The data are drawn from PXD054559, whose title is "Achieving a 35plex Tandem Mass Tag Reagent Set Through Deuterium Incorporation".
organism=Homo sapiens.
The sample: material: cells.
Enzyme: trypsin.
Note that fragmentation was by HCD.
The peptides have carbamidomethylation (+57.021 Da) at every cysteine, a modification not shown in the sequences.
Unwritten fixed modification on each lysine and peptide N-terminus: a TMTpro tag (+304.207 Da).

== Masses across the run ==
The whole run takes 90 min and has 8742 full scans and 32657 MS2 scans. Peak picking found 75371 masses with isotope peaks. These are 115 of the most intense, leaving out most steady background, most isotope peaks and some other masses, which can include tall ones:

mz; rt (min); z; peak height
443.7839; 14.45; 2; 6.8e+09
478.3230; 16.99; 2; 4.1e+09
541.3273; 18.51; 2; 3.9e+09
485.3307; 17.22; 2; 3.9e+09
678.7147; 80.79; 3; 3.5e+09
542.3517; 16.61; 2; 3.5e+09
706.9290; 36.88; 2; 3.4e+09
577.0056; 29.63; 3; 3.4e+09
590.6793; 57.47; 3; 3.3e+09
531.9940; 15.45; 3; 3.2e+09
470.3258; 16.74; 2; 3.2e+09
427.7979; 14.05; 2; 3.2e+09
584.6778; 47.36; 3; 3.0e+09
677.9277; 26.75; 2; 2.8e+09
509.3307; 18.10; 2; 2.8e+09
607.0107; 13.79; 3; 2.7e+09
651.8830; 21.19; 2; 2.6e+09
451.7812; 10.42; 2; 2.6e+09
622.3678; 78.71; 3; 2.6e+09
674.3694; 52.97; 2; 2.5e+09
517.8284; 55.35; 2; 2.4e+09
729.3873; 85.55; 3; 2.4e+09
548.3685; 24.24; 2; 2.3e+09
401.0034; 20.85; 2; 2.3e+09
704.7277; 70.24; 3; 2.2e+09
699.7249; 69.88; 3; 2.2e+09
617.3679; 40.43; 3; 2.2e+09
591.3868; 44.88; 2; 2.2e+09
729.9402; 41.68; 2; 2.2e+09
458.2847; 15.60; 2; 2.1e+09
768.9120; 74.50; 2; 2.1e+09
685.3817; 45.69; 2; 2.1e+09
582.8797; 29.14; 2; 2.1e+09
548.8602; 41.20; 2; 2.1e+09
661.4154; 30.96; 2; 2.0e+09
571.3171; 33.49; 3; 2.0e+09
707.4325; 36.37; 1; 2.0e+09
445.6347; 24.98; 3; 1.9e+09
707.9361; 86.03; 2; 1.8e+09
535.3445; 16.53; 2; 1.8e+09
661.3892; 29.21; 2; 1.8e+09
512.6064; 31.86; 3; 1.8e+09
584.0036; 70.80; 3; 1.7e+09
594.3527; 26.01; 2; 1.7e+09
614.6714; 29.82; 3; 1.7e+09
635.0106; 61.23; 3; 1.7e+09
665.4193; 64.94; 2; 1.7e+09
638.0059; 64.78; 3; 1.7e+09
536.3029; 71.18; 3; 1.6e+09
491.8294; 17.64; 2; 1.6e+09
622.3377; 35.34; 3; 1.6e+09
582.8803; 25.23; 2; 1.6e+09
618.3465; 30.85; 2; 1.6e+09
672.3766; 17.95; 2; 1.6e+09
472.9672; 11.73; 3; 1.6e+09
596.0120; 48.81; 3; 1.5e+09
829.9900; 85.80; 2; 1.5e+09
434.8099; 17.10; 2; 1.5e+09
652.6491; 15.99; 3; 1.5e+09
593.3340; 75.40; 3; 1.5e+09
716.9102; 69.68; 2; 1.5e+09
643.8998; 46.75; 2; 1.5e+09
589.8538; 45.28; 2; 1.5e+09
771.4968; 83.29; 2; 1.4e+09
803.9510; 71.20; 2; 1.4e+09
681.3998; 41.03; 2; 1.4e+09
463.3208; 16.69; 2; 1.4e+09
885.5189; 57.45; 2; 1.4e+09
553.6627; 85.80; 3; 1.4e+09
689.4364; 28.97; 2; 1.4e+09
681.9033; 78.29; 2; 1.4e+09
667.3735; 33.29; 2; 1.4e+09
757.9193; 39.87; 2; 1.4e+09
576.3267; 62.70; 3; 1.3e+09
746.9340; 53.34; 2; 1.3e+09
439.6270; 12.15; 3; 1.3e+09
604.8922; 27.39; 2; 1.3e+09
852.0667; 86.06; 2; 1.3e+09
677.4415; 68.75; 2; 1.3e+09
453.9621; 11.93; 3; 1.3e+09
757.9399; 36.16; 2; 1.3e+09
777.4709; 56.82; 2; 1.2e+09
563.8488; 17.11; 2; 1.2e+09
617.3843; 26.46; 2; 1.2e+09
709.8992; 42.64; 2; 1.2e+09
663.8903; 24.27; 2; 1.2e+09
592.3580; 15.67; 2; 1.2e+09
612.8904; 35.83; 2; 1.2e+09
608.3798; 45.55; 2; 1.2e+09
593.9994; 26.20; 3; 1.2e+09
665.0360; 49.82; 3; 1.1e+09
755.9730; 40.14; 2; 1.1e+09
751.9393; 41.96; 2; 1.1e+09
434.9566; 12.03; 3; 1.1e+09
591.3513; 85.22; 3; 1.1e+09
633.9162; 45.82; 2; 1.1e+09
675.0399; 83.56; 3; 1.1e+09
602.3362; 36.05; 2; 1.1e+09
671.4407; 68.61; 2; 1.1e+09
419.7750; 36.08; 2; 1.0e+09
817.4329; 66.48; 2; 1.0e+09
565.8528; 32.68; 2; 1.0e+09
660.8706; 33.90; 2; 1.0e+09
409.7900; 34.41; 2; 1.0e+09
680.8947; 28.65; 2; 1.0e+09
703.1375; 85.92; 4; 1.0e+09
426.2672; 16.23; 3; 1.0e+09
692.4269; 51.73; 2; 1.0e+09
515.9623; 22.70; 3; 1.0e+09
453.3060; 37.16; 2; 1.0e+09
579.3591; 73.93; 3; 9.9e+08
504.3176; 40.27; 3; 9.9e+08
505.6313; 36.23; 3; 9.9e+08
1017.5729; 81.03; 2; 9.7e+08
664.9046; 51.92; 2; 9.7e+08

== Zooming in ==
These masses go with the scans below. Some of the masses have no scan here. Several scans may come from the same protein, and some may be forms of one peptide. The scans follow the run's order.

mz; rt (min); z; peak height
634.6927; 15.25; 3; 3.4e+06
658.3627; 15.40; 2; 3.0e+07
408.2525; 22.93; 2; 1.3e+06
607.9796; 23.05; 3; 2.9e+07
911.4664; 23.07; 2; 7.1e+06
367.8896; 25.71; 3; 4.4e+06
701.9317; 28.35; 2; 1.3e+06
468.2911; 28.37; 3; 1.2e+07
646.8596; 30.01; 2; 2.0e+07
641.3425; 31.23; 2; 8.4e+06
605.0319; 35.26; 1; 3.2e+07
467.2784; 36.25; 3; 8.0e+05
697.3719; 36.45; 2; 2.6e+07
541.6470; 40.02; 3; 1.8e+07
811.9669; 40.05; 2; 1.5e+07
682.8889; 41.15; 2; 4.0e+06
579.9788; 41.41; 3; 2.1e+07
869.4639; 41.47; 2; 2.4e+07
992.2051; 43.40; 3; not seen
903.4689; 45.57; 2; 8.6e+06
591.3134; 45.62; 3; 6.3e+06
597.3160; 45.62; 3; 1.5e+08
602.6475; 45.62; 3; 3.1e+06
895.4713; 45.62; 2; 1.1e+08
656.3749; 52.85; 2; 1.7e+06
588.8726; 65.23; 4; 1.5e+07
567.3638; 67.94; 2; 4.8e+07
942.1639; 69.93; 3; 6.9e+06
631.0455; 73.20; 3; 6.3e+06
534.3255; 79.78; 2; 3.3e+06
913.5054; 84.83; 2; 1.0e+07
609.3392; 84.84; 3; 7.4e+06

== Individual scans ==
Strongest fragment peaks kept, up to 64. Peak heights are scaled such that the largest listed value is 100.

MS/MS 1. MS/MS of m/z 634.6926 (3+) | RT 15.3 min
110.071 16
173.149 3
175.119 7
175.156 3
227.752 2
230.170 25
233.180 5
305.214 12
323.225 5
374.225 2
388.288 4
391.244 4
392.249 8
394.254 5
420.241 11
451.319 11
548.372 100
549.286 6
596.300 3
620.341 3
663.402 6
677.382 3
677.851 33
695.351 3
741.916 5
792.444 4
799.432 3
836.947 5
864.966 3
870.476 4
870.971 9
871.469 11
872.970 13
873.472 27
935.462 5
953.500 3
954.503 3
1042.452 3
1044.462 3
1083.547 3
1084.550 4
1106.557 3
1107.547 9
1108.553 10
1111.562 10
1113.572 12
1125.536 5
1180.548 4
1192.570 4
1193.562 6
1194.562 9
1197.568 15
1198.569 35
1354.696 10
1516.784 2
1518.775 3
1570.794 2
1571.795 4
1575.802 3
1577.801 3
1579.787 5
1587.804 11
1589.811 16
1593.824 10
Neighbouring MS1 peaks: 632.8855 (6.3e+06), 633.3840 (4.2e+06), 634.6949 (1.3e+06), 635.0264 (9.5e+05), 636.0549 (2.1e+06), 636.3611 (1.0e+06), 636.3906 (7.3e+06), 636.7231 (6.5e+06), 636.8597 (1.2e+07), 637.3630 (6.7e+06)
First choice: DEEKEDPK
Confidence: 99%
Protein: Nucleosome assembly protein 1-like 1 (NAP1L1, P55209)
Interpreted peaks: 305.214: whole tag, 392.249: a1, 420.241: b1, 451.319: y1, 548.372: y2, 549.286: b2, 620.341: b5^2, 663.402: y3, 677.382: internal KED, 677.851: b6^2, 741.916: y7^2, 792.444: y4, 1354.696: b6

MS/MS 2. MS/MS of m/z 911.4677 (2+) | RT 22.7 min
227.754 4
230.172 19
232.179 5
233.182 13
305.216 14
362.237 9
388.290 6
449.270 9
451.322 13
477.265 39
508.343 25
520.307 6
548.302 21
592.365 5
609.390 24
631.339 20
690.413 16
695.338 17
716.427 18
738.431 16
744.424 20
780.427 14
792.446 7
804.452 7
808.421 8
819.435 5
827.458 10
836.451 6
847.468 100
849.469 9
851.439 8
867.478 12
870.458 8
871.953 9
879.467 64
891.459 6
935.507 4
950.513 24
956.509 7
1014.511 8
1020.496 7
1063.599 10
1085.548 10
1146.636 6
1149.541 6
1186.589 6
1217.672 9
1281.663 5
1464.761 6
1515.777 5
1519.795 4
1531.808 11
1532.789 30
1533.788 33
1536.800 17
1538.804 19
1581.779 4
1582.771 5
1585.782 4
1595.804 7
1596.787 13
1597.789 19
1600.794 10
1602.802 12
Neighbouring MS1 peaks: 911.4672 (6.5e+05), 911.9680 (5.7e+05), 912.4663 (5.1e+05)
First choice: GDAM[Oxidation]IM[Oxidation]EETGK
Confidence: 99%
Protein: Proliferation-associated protein 2G4 (PA2G4, Q9UQ80)
Interpreted peaks: 305.216: whole tag, 362.237: b1, 449.270: a2, 451.322: y1, 477.265: b2, 508.343: y2, 520.307: a3, 548.302: b3, 592.365: y3-17, 609.390: y3, 631.339: b4-64, 695.338: b4, 738.431: y4, 744.424: b5-64, 780.427: a5, 808.421: b5, 849.469: y5-18, 867.478: y5, 879.467: p-64^2, 891.459: b6-64, 950.513: y6-64, 1014.511: y6, 1020.496: b7-64, 1063.599: y7-64, 1149.541: b8-64

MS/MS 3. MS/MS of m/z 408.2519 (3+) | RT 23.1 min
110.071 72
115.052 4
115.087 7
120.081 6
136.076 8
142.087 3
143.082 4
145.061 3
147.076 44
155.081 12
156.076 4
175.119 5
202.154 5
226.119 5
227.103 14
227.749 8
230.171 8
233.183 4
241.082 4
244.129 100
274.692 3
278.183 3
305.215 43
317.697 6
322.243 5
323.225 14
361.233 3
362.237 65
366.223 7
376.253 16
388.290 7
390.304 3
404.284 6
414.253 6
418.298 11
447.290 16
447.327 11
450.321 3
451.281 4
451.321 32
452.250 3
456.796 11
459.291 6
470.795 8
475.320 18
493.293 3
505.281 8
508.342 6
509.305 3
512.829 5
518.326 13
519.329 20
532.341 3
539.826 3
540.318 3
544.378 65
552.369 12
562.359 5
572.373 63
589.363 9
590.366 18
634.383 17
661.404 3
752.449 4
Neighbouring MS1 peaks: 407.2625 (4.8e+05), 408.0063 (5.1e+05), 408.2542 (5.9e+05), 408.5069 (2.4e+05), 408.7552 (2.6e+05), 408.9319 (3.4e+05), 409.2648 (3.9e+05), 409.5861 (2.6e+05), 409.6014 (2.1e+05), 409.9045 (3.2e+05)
First choice: no confident match

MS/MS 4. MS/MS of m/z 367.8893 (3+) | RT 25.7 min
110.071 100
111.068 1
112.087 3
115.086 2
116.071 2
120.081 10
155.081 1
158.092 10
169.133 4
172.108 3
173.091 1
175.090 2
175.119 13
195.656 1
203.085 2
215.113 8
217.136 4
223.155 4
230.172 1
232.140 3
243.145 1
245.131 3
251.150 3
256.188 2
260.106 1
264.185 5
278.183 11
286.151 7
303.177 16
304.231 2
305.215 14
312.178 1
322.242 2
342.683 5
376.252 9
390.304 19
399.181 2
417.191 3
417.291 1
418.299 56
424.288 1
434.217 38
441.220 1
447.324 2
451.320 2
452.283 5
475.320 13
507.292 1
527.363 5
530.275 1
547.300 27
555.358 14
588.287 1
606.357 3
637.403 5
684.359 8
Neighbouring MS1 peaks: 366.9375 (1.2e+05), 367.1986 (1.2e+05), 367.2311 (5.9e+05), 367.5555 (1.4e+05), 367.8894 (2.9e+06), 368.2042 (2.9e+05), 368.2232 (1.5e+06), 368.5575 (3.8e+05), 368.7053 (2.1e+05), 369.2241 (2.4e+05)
First choice: IHLMAGR
Confidence: 50%
Competing matches: LHIMAGR (50%)
Leucine and isoleucine cannot be told apart here.
Protein: Putative hydroxypyruvate isomerase (HYI, Q5T013) (or a close relative)
Interpreted peaks, taking the likeliest candidate: 110.071: H immonium, 112.087: R-17 immonium, 158.092: y1-17, 175.090: internal MA-28, 175.119: y1, 203.085: internal MA, 215.113: y2-17, 217.136: internal LM-28, 223.155: internal HL-28, 232.140: y2, 245.131: internal LM, 251.150: internal HL, 260.106: internal MAG, 278.183: b2^2, 286.151: y3-17, 303.177: y3, 305.215: whole tag, 342.683: y6^2, 390.304: a1, 417.191: y4-17, 418.299: b1, 434.217: y4, 527.363: a2, 530.275: y5-17, 547.300: y5, 555.358: b2, 684.359: y6

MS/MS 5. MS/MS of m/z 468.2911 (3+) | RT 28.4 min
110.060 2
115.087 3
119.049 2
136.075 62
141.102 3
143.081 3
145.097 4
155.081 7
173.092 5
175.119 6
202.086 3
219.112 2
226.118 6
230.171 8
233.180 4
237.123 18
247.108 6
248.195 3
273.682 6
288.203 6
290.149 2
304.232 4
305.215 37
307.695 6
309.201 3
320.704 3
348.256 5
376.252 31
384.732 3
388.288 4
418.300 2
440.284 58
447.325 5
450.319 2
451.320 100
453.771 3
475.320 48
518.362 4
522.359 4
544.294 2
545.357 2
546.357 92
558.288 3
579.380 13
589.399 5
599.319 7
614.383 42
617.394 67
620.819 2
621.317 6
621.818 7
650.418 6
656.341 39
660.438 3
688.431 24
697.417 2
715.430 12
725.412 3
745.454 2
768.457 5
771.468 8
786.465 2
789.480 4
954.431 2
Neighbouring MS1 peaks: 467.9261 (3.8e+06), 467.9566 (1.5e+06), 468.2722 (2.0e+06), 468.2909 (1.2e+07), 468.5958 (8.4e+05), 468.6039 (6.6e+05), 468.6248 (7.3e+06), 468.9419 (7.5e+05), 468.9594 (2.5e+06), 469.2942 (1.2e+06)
First choice: AVAAATYK
Confidence: 99%
Protein: Spliceosome associated factor 3, U4/U6 recycling protein (SART3, Q15020)
Interpreted peaks: 115.087: internal AA-28, 136.075: Y immonium, 143.081: internal AA, 145.097: internal AT-28, 155.081: internal AT-18, 173.092: internal AT, 305.215: whole tag, 307.695: y2^2, 348.256: a1, 376.252: b1, 384.732: y4-18^2, 447.325: a2, 451.320: y1, 475.320: b2, 518.362: a3, 546.357: b3, 589.399: a4, 614.383: y2, 617.394: b4, 660.438: a5, 688.431: b5, 697.417: y3-18, 715.430: y3, 768.457: y4-18, 771.468: b6-18, 786.465: y4, 789.480: b6

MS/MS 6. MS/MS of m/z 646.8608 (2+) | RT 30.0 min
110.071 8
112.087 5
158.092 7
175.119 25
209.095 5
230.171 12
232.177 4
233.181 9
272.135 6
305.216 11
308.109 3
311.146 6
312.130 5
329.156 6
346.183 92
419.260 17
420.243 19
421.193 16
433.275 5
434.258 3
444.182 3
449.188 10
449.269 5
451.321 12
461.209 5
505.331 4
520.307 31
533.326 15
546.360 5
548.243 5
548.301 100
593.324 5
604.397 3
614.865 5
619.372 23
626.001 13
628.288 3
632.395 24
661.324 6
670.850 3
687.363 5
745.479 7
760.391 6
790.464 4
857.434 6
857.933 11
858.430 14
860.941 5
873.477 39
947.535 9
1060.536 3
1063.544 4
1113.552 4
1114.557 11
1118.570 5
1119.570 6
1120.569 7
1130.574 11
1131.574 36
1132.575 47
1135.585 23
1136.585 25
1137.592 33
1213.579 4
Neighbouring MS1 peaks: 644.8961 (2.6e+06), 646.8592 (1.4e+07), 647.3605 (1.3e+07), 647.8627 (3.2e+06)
First choice: DLVLSDGNR
Confidence: 99%
Protein: RNA-binding protein 5 (RBM5, P52756)
Interpreted peaks: 112.087: R-17 immonium, 158.092: y1-17, 175.119: y1, 272.135: y2-17, 305.216: whole tag, 329.156: y3-17, 346.183: y3, 420.243: b1, 444.182: y4-17, 461.209: y4, 505.331: a2, 533.326: b2, 548.243: y5, 604.397: a3, 632.395: b3, 661.324: y6, 745.479: b4, 760.391: y7, 873.477: y8, 947.535: b6

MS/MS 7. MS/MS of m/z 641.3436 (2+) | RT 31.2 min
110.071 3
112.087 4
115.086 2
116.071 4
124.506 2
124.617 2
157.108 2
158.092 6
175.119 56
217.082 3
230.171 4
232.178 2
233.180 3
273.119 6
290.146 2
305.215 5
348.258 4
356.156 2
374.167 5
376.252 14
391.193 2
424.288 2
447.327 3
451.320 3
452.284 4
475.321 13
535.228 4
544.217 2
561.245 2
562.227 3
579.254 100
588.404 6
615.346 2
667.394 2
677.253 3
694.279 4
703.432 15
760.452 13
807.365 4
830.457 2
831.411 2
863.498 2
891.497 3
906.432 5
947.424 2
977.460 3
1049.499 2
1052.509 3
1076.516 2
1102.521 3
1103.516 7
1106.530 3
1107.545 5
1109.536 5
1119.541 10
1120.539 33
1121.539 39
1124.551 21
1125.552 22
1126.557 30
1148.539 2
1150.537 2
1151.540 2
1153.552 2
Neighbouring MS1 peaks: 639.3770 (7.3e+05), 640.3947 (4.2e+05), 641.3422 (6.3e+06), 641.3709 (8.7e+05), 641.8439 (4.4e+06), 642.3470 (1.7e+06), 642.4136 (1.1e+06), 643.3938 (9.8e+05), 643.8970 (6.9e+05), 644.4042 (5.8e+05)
First choice: AVIDGMTDR
Confidence: 99%
Protein: Tetratricopeptide repeat protein 27 (TTC27, Q6P3X3)
Interpreted peaks: 112.087: R-17 immonium, 157.108: y1-18, 158.092: y1-17, 175.119: y1, 217.082: internal TD, 273.119: y2-17, 290.146: y2, 305.215: whole tag, 348.258: a1, 374.167: y3-17, 376.252: b1, 391.193: y3, 447.327: a2, 475.321: b2, 561.245: y5-18, 562.227: y5-17, 579.254: y5, 588.404: b3, 677.253: y6-17, 694.279: y6, 703.432: b4, 760.452: b5, 807.365: y7, 863.498: a6, 891.497: b6, 906.432: y8

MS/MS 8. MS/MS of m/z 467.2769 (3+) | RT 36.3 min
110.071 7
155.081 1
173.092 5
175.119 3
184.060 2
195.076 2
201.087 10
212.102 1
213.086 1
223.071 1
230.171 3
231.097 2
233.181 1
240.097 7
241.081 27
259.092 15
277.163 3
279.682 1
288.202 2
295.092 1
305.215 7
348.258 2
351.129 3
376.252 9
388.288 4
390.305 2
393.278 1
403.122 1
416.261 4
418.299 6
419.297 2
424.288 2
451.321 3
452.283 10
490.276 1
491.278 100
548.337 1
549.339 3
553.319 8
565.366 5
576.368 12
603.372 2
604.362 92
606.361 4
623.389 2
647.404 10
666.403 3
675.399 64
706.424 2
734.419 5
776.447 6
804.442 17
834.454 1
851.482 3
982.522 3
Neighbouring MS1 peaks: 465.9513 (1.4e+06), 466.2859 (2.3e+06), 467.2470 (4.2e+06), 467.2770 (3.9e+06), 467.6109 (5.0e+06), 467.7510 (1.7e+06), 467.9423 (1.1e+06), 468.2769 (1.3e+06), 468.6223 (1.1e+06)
First choice: LMGQIHQLR
Confidence: 99%
Protein: Golgin subfamily A member 5 (GOLGA5, Q8TBA6)
Interpreted peaks: 110.071: H immonium, 175.119: y1, 277.163: y4^2, 288.202: y2, 305.215: whole tag, 390.305: a1, 416.261: y3, 418.299: b1, 549.339: b2, 553.319: y4, 606.361: b3, 666.403: y5, 706.424: a4, 734.419: b4, 834.454: y7-17, 851.482: y7, 982.522: y8

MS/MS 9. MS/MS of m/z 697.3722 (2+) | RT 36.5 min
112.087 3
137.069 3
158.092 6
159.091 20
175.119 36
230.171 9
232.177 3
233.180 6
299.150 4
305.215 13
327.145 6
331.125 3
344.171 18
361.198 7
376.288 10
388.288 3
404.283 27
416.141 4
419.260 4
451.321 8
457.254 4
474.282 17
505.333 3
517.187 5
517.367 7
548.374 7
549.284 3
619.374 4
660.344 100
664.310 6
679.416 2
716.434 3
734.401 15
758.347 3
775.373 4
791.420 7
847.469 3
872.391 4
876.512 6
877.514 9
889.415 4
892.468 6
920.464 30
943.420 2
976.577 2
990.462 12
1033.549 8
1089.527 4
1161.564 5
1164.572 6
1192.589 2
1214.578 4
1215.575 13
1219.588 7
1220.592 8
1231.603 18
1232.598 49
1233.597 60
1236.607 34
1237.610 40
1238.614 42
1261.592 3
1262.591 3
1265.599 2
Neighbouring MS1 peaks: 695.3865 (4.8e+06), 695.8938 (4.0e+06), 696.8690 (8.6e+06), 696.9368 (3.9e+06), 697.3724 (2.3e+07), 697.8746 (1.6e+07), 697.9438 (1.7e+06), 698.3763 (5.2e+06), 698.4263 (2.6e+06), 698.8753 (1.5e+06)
First choice: VTNDGEIWR
Confidence: 99%
Protein: Tetratricopeptide repeat protein 27 (TTC27, Q6P3X3)
Interpreted peaks: 112.087: R-17 immonium, 158.092: y1-17, 159.091: W immonium, 175.119: y1, 305.215: whole tag, 331.125: internal TND, 344.171: y2-17, 361.198: y2, 376.288: a1, 404.283: b1, 416.141: internal NDGE, 457.254: y3-17, 474.282: y3, 505.333: b2, 619.374: b3, 660.344: y5, 734.401: b4, 758.347: y6-17, 775.373: y6, 791.420: b5, 872.391: y7-17, 889.415: y7, 892.468: a6, 920.464: b6, 990.462: y8, 1033.549: b7

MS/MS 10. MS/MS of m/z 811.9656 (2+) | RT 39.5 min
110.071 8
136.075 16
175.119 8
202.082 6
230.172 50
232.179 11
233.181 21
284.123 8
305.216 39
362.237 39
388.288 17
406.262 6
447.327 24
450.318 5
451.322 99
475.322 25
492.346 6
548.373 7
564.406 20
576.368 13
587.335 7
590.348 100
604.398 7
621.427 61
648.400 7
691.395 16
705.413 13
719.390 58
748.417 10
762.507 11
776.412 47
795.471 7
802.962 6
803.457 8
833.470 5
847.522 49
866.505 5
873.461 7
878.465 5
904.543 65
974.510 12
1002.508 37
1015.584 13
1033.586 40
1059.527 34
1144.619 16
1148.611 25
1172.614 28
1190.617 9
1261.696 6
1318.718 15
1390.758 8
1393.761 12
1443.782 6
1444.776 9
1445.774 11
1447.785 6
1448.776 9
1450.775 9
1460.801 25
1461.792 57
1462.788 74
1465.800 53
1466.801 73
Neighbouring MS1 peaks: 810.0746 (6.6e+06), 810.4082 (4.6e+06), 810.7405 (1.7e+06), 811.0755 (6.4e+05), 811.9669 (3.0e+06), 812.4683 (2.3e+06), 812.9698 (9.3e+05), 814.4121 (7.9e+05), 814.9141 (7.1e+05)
First choice: GIDEGPEGLK
Confidence: 99%
Protein: Glycerol-3-phosphate dehydrogenase 1-like protein (GPD1L, Q8N335)
Interpreted peaks: 284.123: internal EGP, 305.216: whole tag, 362.237: b1, 447.327: a2, 451.322: y1, 475.322: b2, 564.406: y2, 590.348: b3, 604.398: y3-17, 621.427: y3, 691.395: a4, 719.390: b4, 748.417: a5, 776.412: b5, 802.962: p-18^2, 803.457: p-17^2, 847.522: y5, 873.461: b6, 904.543: y6, 974.510: a7, 1002.508: b7, 1015.584: y7-18, 1033.586: y7, 1059.527: b8, 1144.619: a9, 1148.611: y8, 1172.614: b9, 1261.696: y9

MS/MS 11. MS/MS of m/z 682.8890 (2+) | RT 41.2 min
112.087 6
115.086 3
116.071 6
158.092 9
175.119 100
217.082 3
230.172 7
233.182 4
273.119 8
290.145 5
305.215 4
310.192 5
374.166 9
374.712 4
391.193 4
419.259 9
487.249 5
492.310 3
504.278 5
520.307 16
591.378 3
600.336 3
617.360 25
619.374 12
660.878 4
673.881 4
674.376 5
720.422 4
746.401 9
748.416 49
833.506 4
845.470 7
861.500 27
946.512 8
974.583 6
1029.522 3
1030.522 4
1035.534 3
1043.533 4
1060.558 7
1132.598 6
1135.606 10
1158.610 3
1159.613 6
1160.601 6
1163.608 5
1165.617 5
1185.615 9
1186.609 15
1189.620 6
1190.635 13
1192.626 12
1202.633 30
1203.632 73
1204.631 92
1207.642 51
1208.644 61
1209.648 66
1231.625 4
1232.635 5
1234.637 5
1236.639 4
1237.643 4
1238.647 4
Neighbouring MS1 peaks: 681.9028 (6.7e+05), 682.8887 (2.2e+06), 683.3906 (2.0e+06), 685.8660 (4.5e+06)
First choice: NTVELLTDR
Confidence: 99%
Protein: Cingulin (CGN, Q9P2M7)
Interpreted peaks: 112.087: R-17 immonium, 158.092: y1-17, 175.119: y1, 273.119: y2-17, 290.145: y2, 305.215: whole tag, 374.166: y3-17, 391.193: y3, 419.259: b1, 487.249: y4-17, 492.310: a2, 504.278: y4, 520.307: b2, 591.378: a3, 600.336: y5-17, 617.360: y5, 619.374: b3, 673.881: p-18^2, 674.376: p-17^2, 720.422: a4, 746.401: y6, 748.416: b4, 833.506: a5, 845.470: y7, 861.500: b5, 946.512: y8, 974.583: b6

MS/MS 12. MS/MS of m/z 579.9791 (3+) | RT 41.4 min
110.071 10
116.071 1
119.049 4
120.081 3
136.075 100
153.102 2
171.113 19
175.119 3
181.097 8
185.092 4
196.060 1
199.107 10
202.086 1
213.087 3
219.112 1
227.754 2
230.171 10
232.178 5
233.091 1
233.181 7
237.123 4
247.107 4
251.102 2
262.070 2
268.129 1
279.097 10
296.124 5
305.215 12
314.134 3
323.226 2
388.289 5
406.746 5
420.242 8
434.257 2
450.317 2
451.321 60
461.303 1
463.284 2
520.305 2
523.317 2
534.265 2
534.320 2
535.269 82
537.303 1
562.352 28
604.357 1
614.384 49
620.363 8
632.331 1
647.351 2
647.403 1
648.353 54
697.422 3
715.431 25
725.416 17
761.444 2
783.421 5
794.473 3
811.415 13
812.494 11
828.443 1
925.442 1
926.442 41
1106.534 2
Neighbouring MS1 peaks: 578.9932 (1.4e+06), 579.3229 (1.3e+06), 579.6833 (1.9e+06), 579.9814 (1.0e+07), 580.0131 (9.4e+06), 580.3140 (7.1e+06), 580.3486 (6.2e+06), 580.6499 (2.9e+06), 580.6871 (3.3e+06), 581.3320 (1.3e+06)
First choice: DDIYDPTYK
Confidence: 99%
Protein: Stearoyl-CoA desaturase (SCD, O00767)
Interpreted peaks: 136.075: Y immonium, 171.113: internal PT-28, 181.097: internal PT-18, 185.092: internal DP-28, 199.107: internal PT, 213.087: internal DP, 251.102: internal YD-28, 279.097: internal YD, 296.124: internal DPT-18, 305.215: whole tag, 314.134: internal DPT, 406.746: y4^2, 420.242: b1, 451.321: y1, 535.269: b2, 614.384: y2, 620.363: a3, 648.353: b3, 697.422: y3-18, 715.431: y3, 783.421: a4, 794.473: y4-18, 811.415: b4, 926.442: b5, 1106.534: b7-18

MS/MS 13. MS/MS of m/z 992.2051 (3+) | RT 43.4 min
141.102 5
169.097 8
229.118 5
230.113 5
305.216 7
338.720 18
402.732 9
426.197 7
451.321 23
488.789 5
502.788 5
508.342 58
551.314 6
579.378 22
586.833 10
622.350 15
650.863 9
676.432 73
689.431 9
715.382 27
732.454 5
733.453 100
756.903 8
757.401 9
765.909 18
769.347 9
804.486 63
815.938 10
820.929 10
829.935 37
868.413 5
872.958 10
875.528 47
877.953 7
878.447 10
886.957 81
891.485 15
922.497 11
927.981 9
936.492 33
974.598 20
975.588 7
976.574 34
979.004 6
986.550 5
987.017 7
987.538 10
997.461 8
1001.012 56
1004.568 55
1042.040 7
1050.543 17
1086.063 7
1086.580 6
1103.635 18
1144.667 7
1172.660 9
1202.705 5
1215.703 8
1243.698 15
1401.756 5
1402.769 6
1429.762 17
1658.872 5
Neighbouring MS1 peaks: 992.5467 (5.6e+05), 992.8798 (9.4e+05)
First choice: RVEN[Deamidated]SIPAAGETQNVEVAAGPAGK
Confidence: 98%
Protein: Spliceosome associated factor 3, U4/U6 recycling protein (SART3, Q15020)
Interpreted peaks: 141.102: internal PA-28, 169.097: internal PA, 229.118: internal VE, 230.113: internal TQ, 305.216: whole tag, 338.720: y4^2, 402.732: b4^2, 426.197: internal PAAGE, 451.321: y1, 502.788: b6^2, 508.342: y2, 551.314: b7^2, 579.378: y3, 586.833: b8^2, 622.350: b9^2, 650.863: b10^2, 676.432: y4, 689.431: b3, 715.382: b11^2, 733.453: y5, 756.903: b12-18^2, 757.401: b12-17^2, 765.909: b12^2, 804.486: y6, 820.929: b13-18^2, 829.935: b13^2, 875.528: y7, 877.953: b14-18^2, 878.447: b14-17^2, 886.957: b14^2, 891.485: b5, 927.981: b15-17^2, 936.492: b15^2, 974.598: y8, 976.574: a6, 987.538: b6-17, 1001.012: b16^2, 1004.568: b6, 1042.040: b17-17^2, 1050.543: b17^2, 1086.063: b18^2, 1103.635: y9, 1144.667: a8, 1172.660: b8, 1202.705: y10, 1215.703: a9, 1243.698: b9, 1429.762: b11, 1658.872: b13

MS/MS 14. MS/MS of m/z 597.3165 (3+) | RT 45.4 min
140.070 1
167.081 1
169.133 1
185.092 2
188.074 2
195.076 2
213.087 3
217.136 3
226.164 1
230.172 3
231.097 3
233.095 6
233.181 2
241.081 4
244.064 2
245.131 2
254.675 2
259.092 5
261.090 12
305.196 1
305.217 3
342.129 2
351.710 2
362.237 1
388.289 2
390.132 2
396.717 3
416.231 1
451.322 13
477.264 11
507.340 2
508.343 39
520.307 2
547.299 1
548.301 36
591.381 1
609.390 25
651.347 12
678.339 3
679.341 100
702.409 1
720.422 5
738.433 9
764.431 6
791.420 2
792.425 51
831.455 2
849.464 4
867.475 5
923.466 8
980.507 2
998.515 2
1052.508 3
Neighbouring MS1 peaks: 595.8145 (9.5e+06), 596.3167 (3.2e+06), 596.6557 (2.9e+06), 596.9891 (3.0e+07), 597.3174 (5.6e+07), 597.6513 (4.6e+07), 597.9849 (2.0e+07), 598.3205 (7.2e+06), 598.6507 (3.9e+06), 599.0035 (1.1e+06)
Relative to scan 2, this peptide measures about 31.99 Da lighter. Recurring here: that scan's b1, b2, b3, y1, y2, y3, y4 and y5.
First choice: GDAMIMEETGK
Confidence: 99%
Protein: Proliferation-associated protein 2G4 (PA2G4, Q9UQ80)
Interpreted peaks: 213.087: internal ET-18, 217.136: internal MI-28, 226.164: y1^2, 231.097: internal ET, 233.095: internal ME-28, 241.081: internal EE-18, 245.131: internal MI, 254.675: y2^2, 259.092: internal EE, 261.090: internal ME, 305.196: y3^2, 305.217: whole tag, 362.237: b1, 390.132: internal MEE, 451.322: y1, 477.264: b2, 508.343: y2, 520.307: a3, 547.299: y7-18^2, 548.301: b3, 591.381: y3-18, 609.390: y3, 651.347: a4, 679.341: b4, 720.422: y4-18, 738.433: y4, 764.431: a5, 792.425: b5, 849.464: y5-18, 867.475: y5, 923.466: b6, 980.507: y6-18, 998.515: y6, 1052.508: b7

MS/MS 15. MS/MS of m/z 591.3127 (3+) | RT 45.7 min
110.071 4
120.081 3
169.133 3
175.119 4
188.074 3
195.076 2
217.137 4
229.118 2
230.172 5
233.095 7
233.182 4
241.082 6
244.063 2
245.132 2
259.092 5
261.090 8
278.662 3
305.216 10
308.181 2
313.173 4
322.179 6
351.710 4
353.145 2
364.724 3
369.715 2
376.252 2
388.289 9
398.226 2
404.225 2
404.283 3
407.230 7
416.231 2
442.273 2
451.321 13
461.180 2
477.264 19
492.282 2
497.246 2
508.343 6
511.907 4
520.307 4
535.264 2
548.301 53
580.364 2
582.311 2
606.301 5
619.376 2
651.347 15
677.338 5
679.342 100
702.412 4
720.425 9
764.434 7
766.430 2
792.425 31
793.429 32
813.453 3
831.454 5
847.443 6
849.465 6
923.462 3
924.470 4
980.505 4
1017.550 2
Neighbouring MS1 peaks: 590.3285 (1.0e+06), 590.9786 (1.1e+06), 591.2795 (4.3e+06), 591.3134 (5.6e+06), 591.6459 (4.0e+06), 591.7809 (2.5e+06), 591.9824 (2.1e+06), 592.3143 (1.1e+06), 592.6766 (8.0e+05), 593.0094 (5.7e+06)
Compared with scan 14, the neutral mass is about 18.01 Da lighter. Shared peaks include that scan's b2, b3, b4, b5, b6, y1 and y2. Shifted by that mass: that scan's y4 to 720.425, y5 to 849.465, y6 to 980.505.
First choice: GDAMIMEET[Dehydrated]GK
Confidence: 65%
Competing matches: GDAMIMEE[Dehydrated]TGK (25%)
The site of the modification is ambiguous.
Protein: Proliferation-associated protein 2G4 (PA2G4, Q9UQ80)
Interpreted peaks, taking the likeliest candidate: 217.137: internal MI-28, 233.095: internal ME-28, 241.082: internal EE-18, 245.132: internal MI, 259.092: internal EE, 261.090: internal ME, 305.216: whole tag, 351.710: y4-18^2, 416.231: y5-18^2, 451.321: y1, 477.264: b2, 508.343: y2, 520.307: a3, 548.301: b3, 651.347: a4, 679.342: b4, 702.412: y4-18, 720.425: y4, 764.434: a5, 792.425: b5, 793.429: b5 13C, 831.454: y5-18, 849.465: y5, 923.462: b6, 980.505: y6

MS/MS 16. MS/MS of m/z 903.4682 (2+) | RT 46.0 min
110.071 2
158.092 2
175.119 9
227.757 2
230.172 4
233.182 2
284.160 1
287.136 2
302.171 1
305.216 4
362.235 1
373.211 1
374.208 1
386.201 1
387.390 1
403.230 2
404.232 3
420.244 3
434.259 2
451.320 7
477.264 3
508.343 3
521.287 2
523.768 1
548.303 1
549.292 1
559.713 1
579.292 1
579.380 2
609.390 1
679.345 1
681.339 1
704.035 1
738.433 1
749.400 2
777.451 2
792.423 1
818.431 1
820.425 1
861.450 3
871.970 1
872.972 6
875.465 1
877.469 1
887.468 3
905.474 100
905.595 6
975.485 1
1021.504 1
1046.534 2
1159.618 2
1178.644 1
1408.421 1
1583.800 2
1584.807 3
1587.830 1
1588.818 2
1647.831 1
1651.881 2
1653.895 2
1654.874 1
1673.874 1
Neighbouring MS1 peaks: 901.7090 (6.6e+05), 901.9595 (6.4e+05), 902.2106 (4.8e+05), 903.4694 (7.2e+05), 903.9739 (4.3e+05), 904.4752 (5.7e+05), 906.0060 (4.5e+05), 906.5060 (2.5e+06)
Compared with scan 2, this peptide measures about 16.00 Da lighter. The peaks in common include scan 2's b1, b2, b3, y1, y2, y3 and y4. Shifted by that mass: that scan's b4 to 679.345, b5 to 792.423.
First choice: GDAMIM[Oxidation]EETGK
Confidence: 90%
Protein: Proliferation-associated protein 2G4 (PA2G4, Q9UQ80)
Interpreted peaks: 305.216: whole tag, 362.235: b1, 451.320: y1, 477.264: b2, 508.343: y2, 548.303: b3, 609.390: y3, 679.345: b4, 738.433: y4, 792.423: b5, 875.465: b6-64

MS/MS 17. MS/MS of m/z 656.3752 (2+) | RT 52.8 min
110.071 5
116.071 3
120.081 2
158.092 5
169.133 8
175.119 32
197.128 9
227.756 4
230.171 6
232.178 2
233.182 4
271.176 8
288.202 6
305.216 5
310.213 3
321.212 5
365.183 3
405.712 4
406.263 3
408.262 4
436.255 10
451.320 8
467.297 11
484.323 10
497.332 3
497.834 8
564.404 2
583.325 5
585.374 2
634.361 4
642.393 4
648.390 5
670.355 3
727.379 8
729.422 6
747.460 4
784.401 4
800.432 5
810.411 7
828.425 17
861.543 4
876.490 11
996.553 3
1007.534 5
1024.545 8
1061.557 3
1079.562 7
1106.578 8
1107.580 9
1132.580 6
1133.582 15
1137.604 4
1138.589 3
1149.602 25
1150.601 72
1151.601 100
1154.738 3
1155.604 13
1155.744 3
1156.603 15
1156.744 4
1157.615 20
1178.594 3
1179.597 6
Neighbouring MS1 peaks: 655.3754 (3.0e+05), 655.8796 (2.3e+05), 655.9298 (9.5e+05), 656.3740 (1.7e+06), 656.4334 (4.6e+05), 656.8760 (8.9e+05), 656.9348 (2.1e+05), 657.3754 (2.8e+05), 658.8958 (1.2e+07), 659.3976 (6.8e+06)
First choice: MFSGTPVIR
Confidence: 99%
Protein: Growth arrest-specific protein 6 (GAS6, Q14393)
Interpreted peaks: 120.081: F immonium, 158.092: y1-17, 175.119: y1, 271.176: y2-17, 288.202: y2, 305.216: whole tag, 310.213: internal PVI, 408.262: a1, 436.255: b1, 467.297: y4-17, 484.323: y4, 583.325: b2, 585.374: y5, 642.393: y6, 670.355: b3, 727.379: b4, 729.422: y7, 800.432: a5, 810.411: b5-18, 828.425: b5, 876.490: y8, 996.553: a7, 1024.545: b7

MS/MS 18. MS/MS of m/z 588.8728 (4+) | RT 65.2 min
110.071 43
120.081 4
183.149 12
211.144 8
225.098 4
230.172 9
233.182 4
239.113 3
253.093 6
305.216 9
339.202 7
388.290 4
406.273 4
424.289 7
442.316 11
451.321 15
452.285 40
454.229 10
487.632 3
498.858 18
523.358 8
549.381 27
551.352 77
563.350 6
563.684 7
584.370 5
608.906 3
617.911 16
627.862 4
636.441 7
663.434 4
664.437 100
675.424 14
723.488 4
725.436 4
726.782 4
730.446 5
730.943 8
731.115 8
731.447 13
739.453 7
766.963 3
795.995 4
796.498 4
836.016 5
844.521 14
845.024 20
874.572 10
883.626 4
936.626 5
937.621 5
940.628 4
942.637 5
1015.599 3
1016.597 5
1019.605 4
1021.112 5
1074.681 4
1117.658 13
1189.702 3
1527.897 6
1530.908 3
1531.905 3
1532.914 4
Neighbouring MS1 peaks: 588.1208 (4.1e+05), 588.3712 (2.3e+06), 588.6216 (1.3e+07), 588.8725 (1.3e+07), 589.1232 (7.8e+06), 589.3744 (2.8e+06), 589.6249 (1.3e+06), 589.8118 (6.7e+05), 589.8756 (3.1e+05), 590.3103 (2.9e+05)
First choice: FVLPLQDHTIKK selected as M+1
Confidence: 99%
Protein: Coatomer subunit beta (COPB1, P53618)
Interpreted peaks: 110.071: H immonium, 120.081: F immonium, 183.149: internal LP-28, 211.144: internal LP, 225.098: internal DH-28, 239.113: internal HT, 253.093: internal DH, 305.216: whole tag, 339.202: internal PLQ, 424.289: a1, 442.316: y2^2, 451.321: y1, 452.285: b1, 454.229: internal PLQD, 498.858: y3^2, 523.358: a2, 549.381: y4^2, 551.352: b2, 563.350: y9^3, 563.684: y9^3 13C, 584.370: p-17^4, 608.906: y5-18^2, 617.911: y5^2, 627.862: b8^2, 636.441: a3, 664.437: b3, 675.424: y6^2, 730.446: y7-18^2, 730.943: y7-17^2, 731.447: y7-17^2 13C, 739.453: y7^2, 795.995: y8^2, 796.498: y8^2 13C, 836.016: y9-17^2, 844.521: y9^2, 845.024: y9^2 13C, 874.572: b5, 883.626: y2, 1117.658: b7

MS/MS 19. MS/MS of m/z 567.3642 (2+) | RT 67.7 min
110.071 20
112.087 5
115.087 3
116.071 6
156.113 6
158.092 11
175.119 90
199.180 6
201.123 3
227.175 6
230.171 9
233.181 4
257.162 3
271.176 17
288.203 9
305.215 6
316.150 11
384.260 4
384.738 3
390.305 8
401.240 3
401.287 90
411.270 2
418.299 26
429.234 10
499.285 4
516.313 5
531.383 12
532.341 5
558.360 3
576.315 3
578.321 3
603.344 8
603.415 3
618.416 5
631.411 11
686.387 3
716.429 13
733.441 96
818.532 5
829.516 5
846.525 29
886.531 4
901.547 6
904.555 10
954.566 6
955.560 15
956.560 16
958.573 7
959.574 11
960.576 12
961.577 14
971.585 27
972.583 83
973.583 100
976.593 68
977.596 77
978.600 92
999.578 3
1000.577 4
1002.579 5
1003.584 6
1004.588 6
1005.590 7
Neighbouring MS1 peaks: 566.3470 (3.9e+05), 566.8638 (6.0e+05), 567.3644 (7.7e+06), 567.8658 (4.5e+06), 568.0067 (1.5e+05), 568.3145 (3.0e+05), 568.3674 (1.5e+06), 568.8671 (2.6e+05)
First choice: LISDIIR
Confidence: 85%
Competing matches: IISDLIR (10%)
Leucine and isoleucine cannot be told apart here.
Protein: Glycerol-3-phosphate dehydrogenase 1-like protein (GPD1L, Q8N335) (or a close relative)
Interpreted peaks, taking the likeliest candidate: 112.087: R-17 immonium, 158.092: y1-17, 175.119: y1, 271.176: y2-17, 288.203: y2, 305.215: whole tag, 316.150: internal ISD, 384.260: y3-17, 390.305: a1, 401.287: y3, 418.299: b1, 429.234: internal ISDI, 499.285: y4-17, 516.313: y4, 531.383: b2, 558.360: p-18^2, 603.344: y5, 618.416: b3, 716.429: y6, 733.441: b4, 818.532: a5, 846.525: b5

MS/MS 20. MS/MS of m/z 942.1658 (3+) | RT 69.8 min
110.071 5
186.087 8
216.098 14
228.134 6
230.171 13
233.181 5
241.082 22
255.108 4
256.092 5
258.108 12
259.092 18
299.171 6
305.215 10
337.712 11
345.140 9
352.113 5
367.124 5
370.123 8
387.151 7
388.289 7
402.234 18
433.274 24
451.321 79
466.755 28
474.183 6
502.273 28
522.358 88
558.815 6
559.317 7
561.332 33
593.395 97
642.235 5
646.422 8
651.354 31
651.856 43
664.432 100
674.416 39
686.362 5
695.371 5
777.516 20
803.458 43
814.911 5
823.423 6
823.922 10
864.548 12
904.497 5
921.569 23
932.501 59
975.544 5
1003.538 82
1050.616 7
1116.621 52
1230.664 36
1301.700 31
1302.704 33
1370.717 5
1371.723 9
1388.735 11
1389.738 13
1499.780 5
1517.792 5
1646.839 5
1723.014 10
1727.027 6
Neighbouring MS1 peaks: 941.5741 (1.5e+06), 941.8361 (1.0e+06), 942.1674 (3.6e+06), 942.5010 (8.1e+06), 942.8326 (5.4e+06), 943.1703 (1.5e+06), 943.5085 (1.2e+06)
First choice: QQLEEALNASQEEEGSLAAAK
Confidence: 99%
Protein: Cingulin (CGN, Q9P2M7)
Interpreted peaks: 186.087: internal NA, 216.098: internal SQ, 228.134: internal LN, 241.082: internal EE-18, 258.108: internal QE, 259.092: internal EE, 299.171: internal ALN, 305.215: whole tag, 345.140: internal SQE, 387.151: internal QEE, 433.274: b1, 451.321: y1, 474.183: internal SQEE, 522.358: y2, 561.332: b2, 593.395: y3, 646.422: a3, 664.432: y4, 674.416: b3, 777.516: y5, 803.458: b4, 864.548: y6, 921.569: y7, 932.501: b5, 975.544: a6, 1003.538: b6, 1050.616: y8, 1116.621: b7, 1230.664: b8, 1301.700: b9, 1302.704: b9 13C, 1370.717: b10-18, 1371.723: b10-18 13C, 1388.735: b10, 1389.738: b10 13C, 1499.780: b11-17

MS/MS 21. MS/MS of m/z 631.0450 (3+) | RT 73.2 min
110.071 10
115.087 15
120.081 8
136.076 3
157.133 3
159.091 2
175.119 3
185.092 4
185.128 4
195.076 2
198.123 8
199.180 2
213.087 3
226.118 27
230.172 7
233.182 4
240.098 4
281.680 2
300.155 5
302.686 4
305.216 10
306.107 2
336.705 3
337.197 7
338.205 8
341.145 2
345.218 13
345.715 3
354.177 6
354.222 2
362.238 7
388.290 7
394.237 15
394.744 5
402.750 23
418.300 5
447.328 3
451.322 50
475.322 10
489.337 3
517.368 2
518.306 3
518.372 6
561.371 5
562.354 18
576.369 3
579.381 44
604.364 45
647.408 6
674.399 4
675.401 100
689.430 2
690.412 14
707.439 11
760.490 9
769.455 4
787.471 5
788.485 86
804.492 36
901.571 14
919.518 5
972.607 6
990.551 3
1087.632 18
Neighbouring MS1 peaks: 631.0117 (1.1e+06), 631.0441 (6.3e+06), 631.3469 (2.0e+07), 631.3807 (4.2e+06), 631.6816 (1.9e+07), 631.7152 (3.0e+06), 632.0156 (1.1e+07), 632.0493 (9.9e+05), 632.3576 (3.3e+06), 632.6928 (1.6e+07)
First choice: GLEALLADPQQK
Confidence: 99%
Protein: Nucleolar protein 11 (NOL11, Q9H8H0)
Interpreted peaks: 157.133: internal AL-28, 185.092: internal DP-28, 185.128: internal AL, 198.123: internal PQ-28, 213.087: internal DP, 226.118: internal PQ, 281.680: y2-17^2, 300.155: internal LAD, 305.216: whole tag, 341.145: internal DPQ, 354.177: internal PQQ, 354.222: y3^2, 362.238: b1, 394.237: y4-17^2, 402.750: y4^2, 447.328: a2, 451.322: y1, 475.322: b2, 561.371: y2-18, 562.354: y2-17, 576.369: a3, 579.381: y2, 604.364: b3, 647.408: a4, 675.401: b4, 689.430: y3-18, 690.412: y3-17, 707.439: y3, 760.490: a5, 787.471: y4-17, 788.485: b5, 804.492: y4, 901.571: b6, 919.518: y5, 972.607: b7, 990.551: y6, 1087.632: b8

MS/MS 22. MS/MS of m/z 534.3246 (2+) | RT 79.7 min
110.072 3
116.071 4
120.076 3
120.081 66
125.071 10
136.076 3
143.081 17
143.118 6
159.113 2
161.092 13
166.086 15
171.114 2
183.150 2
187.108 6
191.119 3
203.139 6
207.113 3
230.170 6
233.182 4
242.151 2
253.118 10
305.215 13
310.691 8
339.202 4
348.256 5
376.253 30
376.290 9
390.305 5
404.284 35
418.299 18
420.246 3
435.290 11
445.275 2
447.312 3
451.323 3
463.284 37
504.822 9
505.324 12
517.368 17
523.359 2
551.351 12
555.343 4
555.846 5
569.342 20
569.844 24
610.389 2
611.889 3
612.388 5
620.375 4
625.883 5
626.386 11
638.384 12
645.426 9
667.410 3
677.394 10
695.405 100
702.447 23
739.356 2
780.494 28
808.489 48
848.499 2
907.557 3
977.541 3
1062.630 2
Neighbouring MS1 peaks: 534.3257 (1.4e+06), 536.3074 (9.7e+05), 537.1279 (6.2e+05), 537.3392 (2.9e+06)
First choice: no peptide assigned

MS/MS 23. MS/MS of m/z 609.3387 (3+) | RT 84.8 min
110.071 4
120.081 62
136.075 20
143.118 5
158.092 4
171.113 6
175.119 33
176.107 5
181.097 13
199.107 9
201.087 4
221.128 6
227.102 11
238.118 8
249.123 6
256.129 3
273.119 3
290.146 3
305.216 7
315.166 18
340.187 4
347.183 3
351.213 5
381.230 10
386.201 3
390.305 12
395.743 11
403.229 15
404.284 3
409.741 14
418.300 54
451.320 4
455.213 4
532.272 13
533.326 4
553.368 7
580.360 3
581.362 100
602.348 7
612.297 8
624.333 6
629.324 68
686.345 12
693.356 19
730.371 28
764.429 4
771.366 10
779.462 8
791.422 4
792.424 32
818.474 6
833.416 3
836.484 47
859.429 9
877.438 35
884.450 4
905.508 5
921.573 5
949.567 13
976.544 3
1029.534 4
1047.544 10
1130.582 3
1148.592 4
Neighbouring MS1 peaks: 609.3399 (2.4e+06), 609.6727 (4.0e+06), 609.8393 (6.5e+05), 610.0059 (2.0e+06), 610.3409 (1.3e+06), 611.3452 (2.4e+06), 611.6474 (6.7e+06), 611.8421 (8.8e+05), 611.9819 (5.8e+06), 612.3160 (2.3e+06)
First choice: IYPTGLFTPELDR
Confidence: 99%
Protein: Cytochrome b5 reductase 4 (CYB5R4, Q7L1T6)
Interpreted peaks: 120.081: F immonium, 136.075: Y immonium, 143.118: internal GL-28, 158.092: y1-17, 171.113: internal GL, 175.119: y1, 181.097: internal PT-18, 199.107: internal PT, 221.128: internal FT-28, 227.102: internal PE, 238.118: internal PTG-18, 249.123: internal FT, 256.129: internal PTG, 273.119: y2-17, 290.146: y2, 305.216: whole tag, 315.166: y5^2, 340.187: internal PEL, 386.201: y3-17, 390.305: a1, 403.229: y3, 418.300: b1, 455.213: internal PELD, 532.272: y4, 553.368: a2, 581.362: b2, 612.297: y5-17, 629.324: y5, 730.371: y6, 779.462: b4, 818.474: b5-18, 836.484: b5, 859.429: y7-18, 877.438: y7, 921.573: a6, 949.567: b6, 1029.534: y9-18, 1047.544: y9, 1130.582: y10-18, 1148.592: y10

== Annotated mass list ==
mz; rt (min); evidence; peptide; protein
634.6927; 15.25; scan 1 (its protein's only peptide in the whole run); DEEKEDPK; NAP1L1 (rests on one peptide)
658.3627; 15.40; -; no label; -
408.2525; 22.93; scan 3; no label; -
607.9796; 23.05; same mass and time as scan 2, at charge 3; GDAM[Oxidation]IM[Oxidation]EETGK; PA2G4
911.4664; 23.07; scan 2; GDAM[Oxidation]IM[Oxidation]EETGK; PA2G4
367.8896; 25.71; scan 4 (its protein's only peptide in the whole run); IHLMAGR (I or L uncertain); HYI (or a close relative) (rests on one peptide)
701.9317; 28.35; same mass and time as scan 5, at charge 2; AVAAATYK; SART3
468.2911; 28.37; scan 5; AVAAATYK; SART3
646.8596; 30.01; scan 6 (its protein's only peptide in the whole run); DLVLSDGNR; RBM5 (rests on one peptide)
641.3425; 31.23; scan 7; AVIDGMTDR; TTC27
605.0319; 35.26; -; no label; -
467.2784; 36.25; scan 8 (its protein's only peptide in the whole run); LMGQIHQLR; GOLGA5 (rests on one peptide)
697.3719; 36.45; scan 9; VTNDGEIWR; TTC27
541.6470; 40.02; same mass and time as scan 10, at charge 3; GIDEGPEGLK; GPD1L
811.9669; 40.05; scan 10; GIDEGPEGLK; GPD1L
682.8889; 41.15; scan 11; NTVELLTDR; CGN
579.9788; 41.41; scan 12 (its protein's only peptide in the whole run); DDIYDPTYK; SCD (rests on one peptide)
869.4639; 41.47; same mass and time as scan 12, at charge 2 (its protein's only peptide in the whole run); DDIYDPTYK; SCD (rests on one peptide)
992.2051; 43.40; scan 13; RVEN[Deamidated]SIPAAGETQNVEVAAGPAGK; SART3
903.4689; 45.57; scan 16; GDAMIM[Oxidation]EETGK; PA2G4
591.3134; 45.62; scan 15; GDAMIMEET[Dehydrated]GK (site uncertain); PA2G4
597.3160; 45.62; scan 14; GDAMIMEETGK; PA2G4
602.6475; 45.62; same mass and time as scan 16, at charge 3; GDAMIM[Oxidation]EETGK; PA2G4
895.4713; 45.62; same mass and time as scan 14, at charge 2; GDAMIMEETGK; PA2G4
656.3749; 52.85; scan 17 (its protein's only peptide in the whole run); MFSGTPVIR; GAS6 (rests on one peptide)
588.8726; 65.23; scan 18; FVLPLQDHTIKK selected as M+1; COPB1
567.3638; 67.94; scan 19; LISDIIR; GPD1L (or a close relative)
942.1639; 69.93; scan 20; QQLEEALNASQEEEGSLAAAK; CGN
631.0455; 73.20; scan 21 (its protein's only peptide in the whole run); GLEALLADPQQK; NOL11 (rests on one peptide)
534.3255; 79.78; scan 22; no label; -
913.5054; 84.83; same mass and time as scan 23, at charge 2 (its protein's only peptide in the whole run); IYPTGLFTPELDR; CYB5R4 (rests on one peptide)
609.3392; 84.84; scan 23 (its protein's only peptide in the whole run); IYPTGLFTPELDR; CYB5R4 (rests on one peptide)

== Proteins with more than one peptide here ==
- Scans 5 and 13: 2 peptides of Spliceosome associated factor 3, U4/U6 recycling protein (SART3, Q15020). These scans cover residues 42-49 and 646-669 of its 963 residues.
- Scans 7 and 9: 2 peptides of Tetratricopeptide repeat protein 27 (TTC27, Q6P3X3). These scans cover residues 674-682 and 705-713 of its 843 residues.
- Scans 10 and 19: 2 peptides of Glycerol-3-phosphate dehydrogenase 1-like protein (GPD1L, Q8N335). These scans cover residues 123-139 of its 351 residues. 1 of the peptides could also come from a close relative.
- Scans 11 and 20: 2 peptides of Cingulin (CGN, Q9P2M7). These scans cover residues 775-795 and 983-991 of its 1203 residues.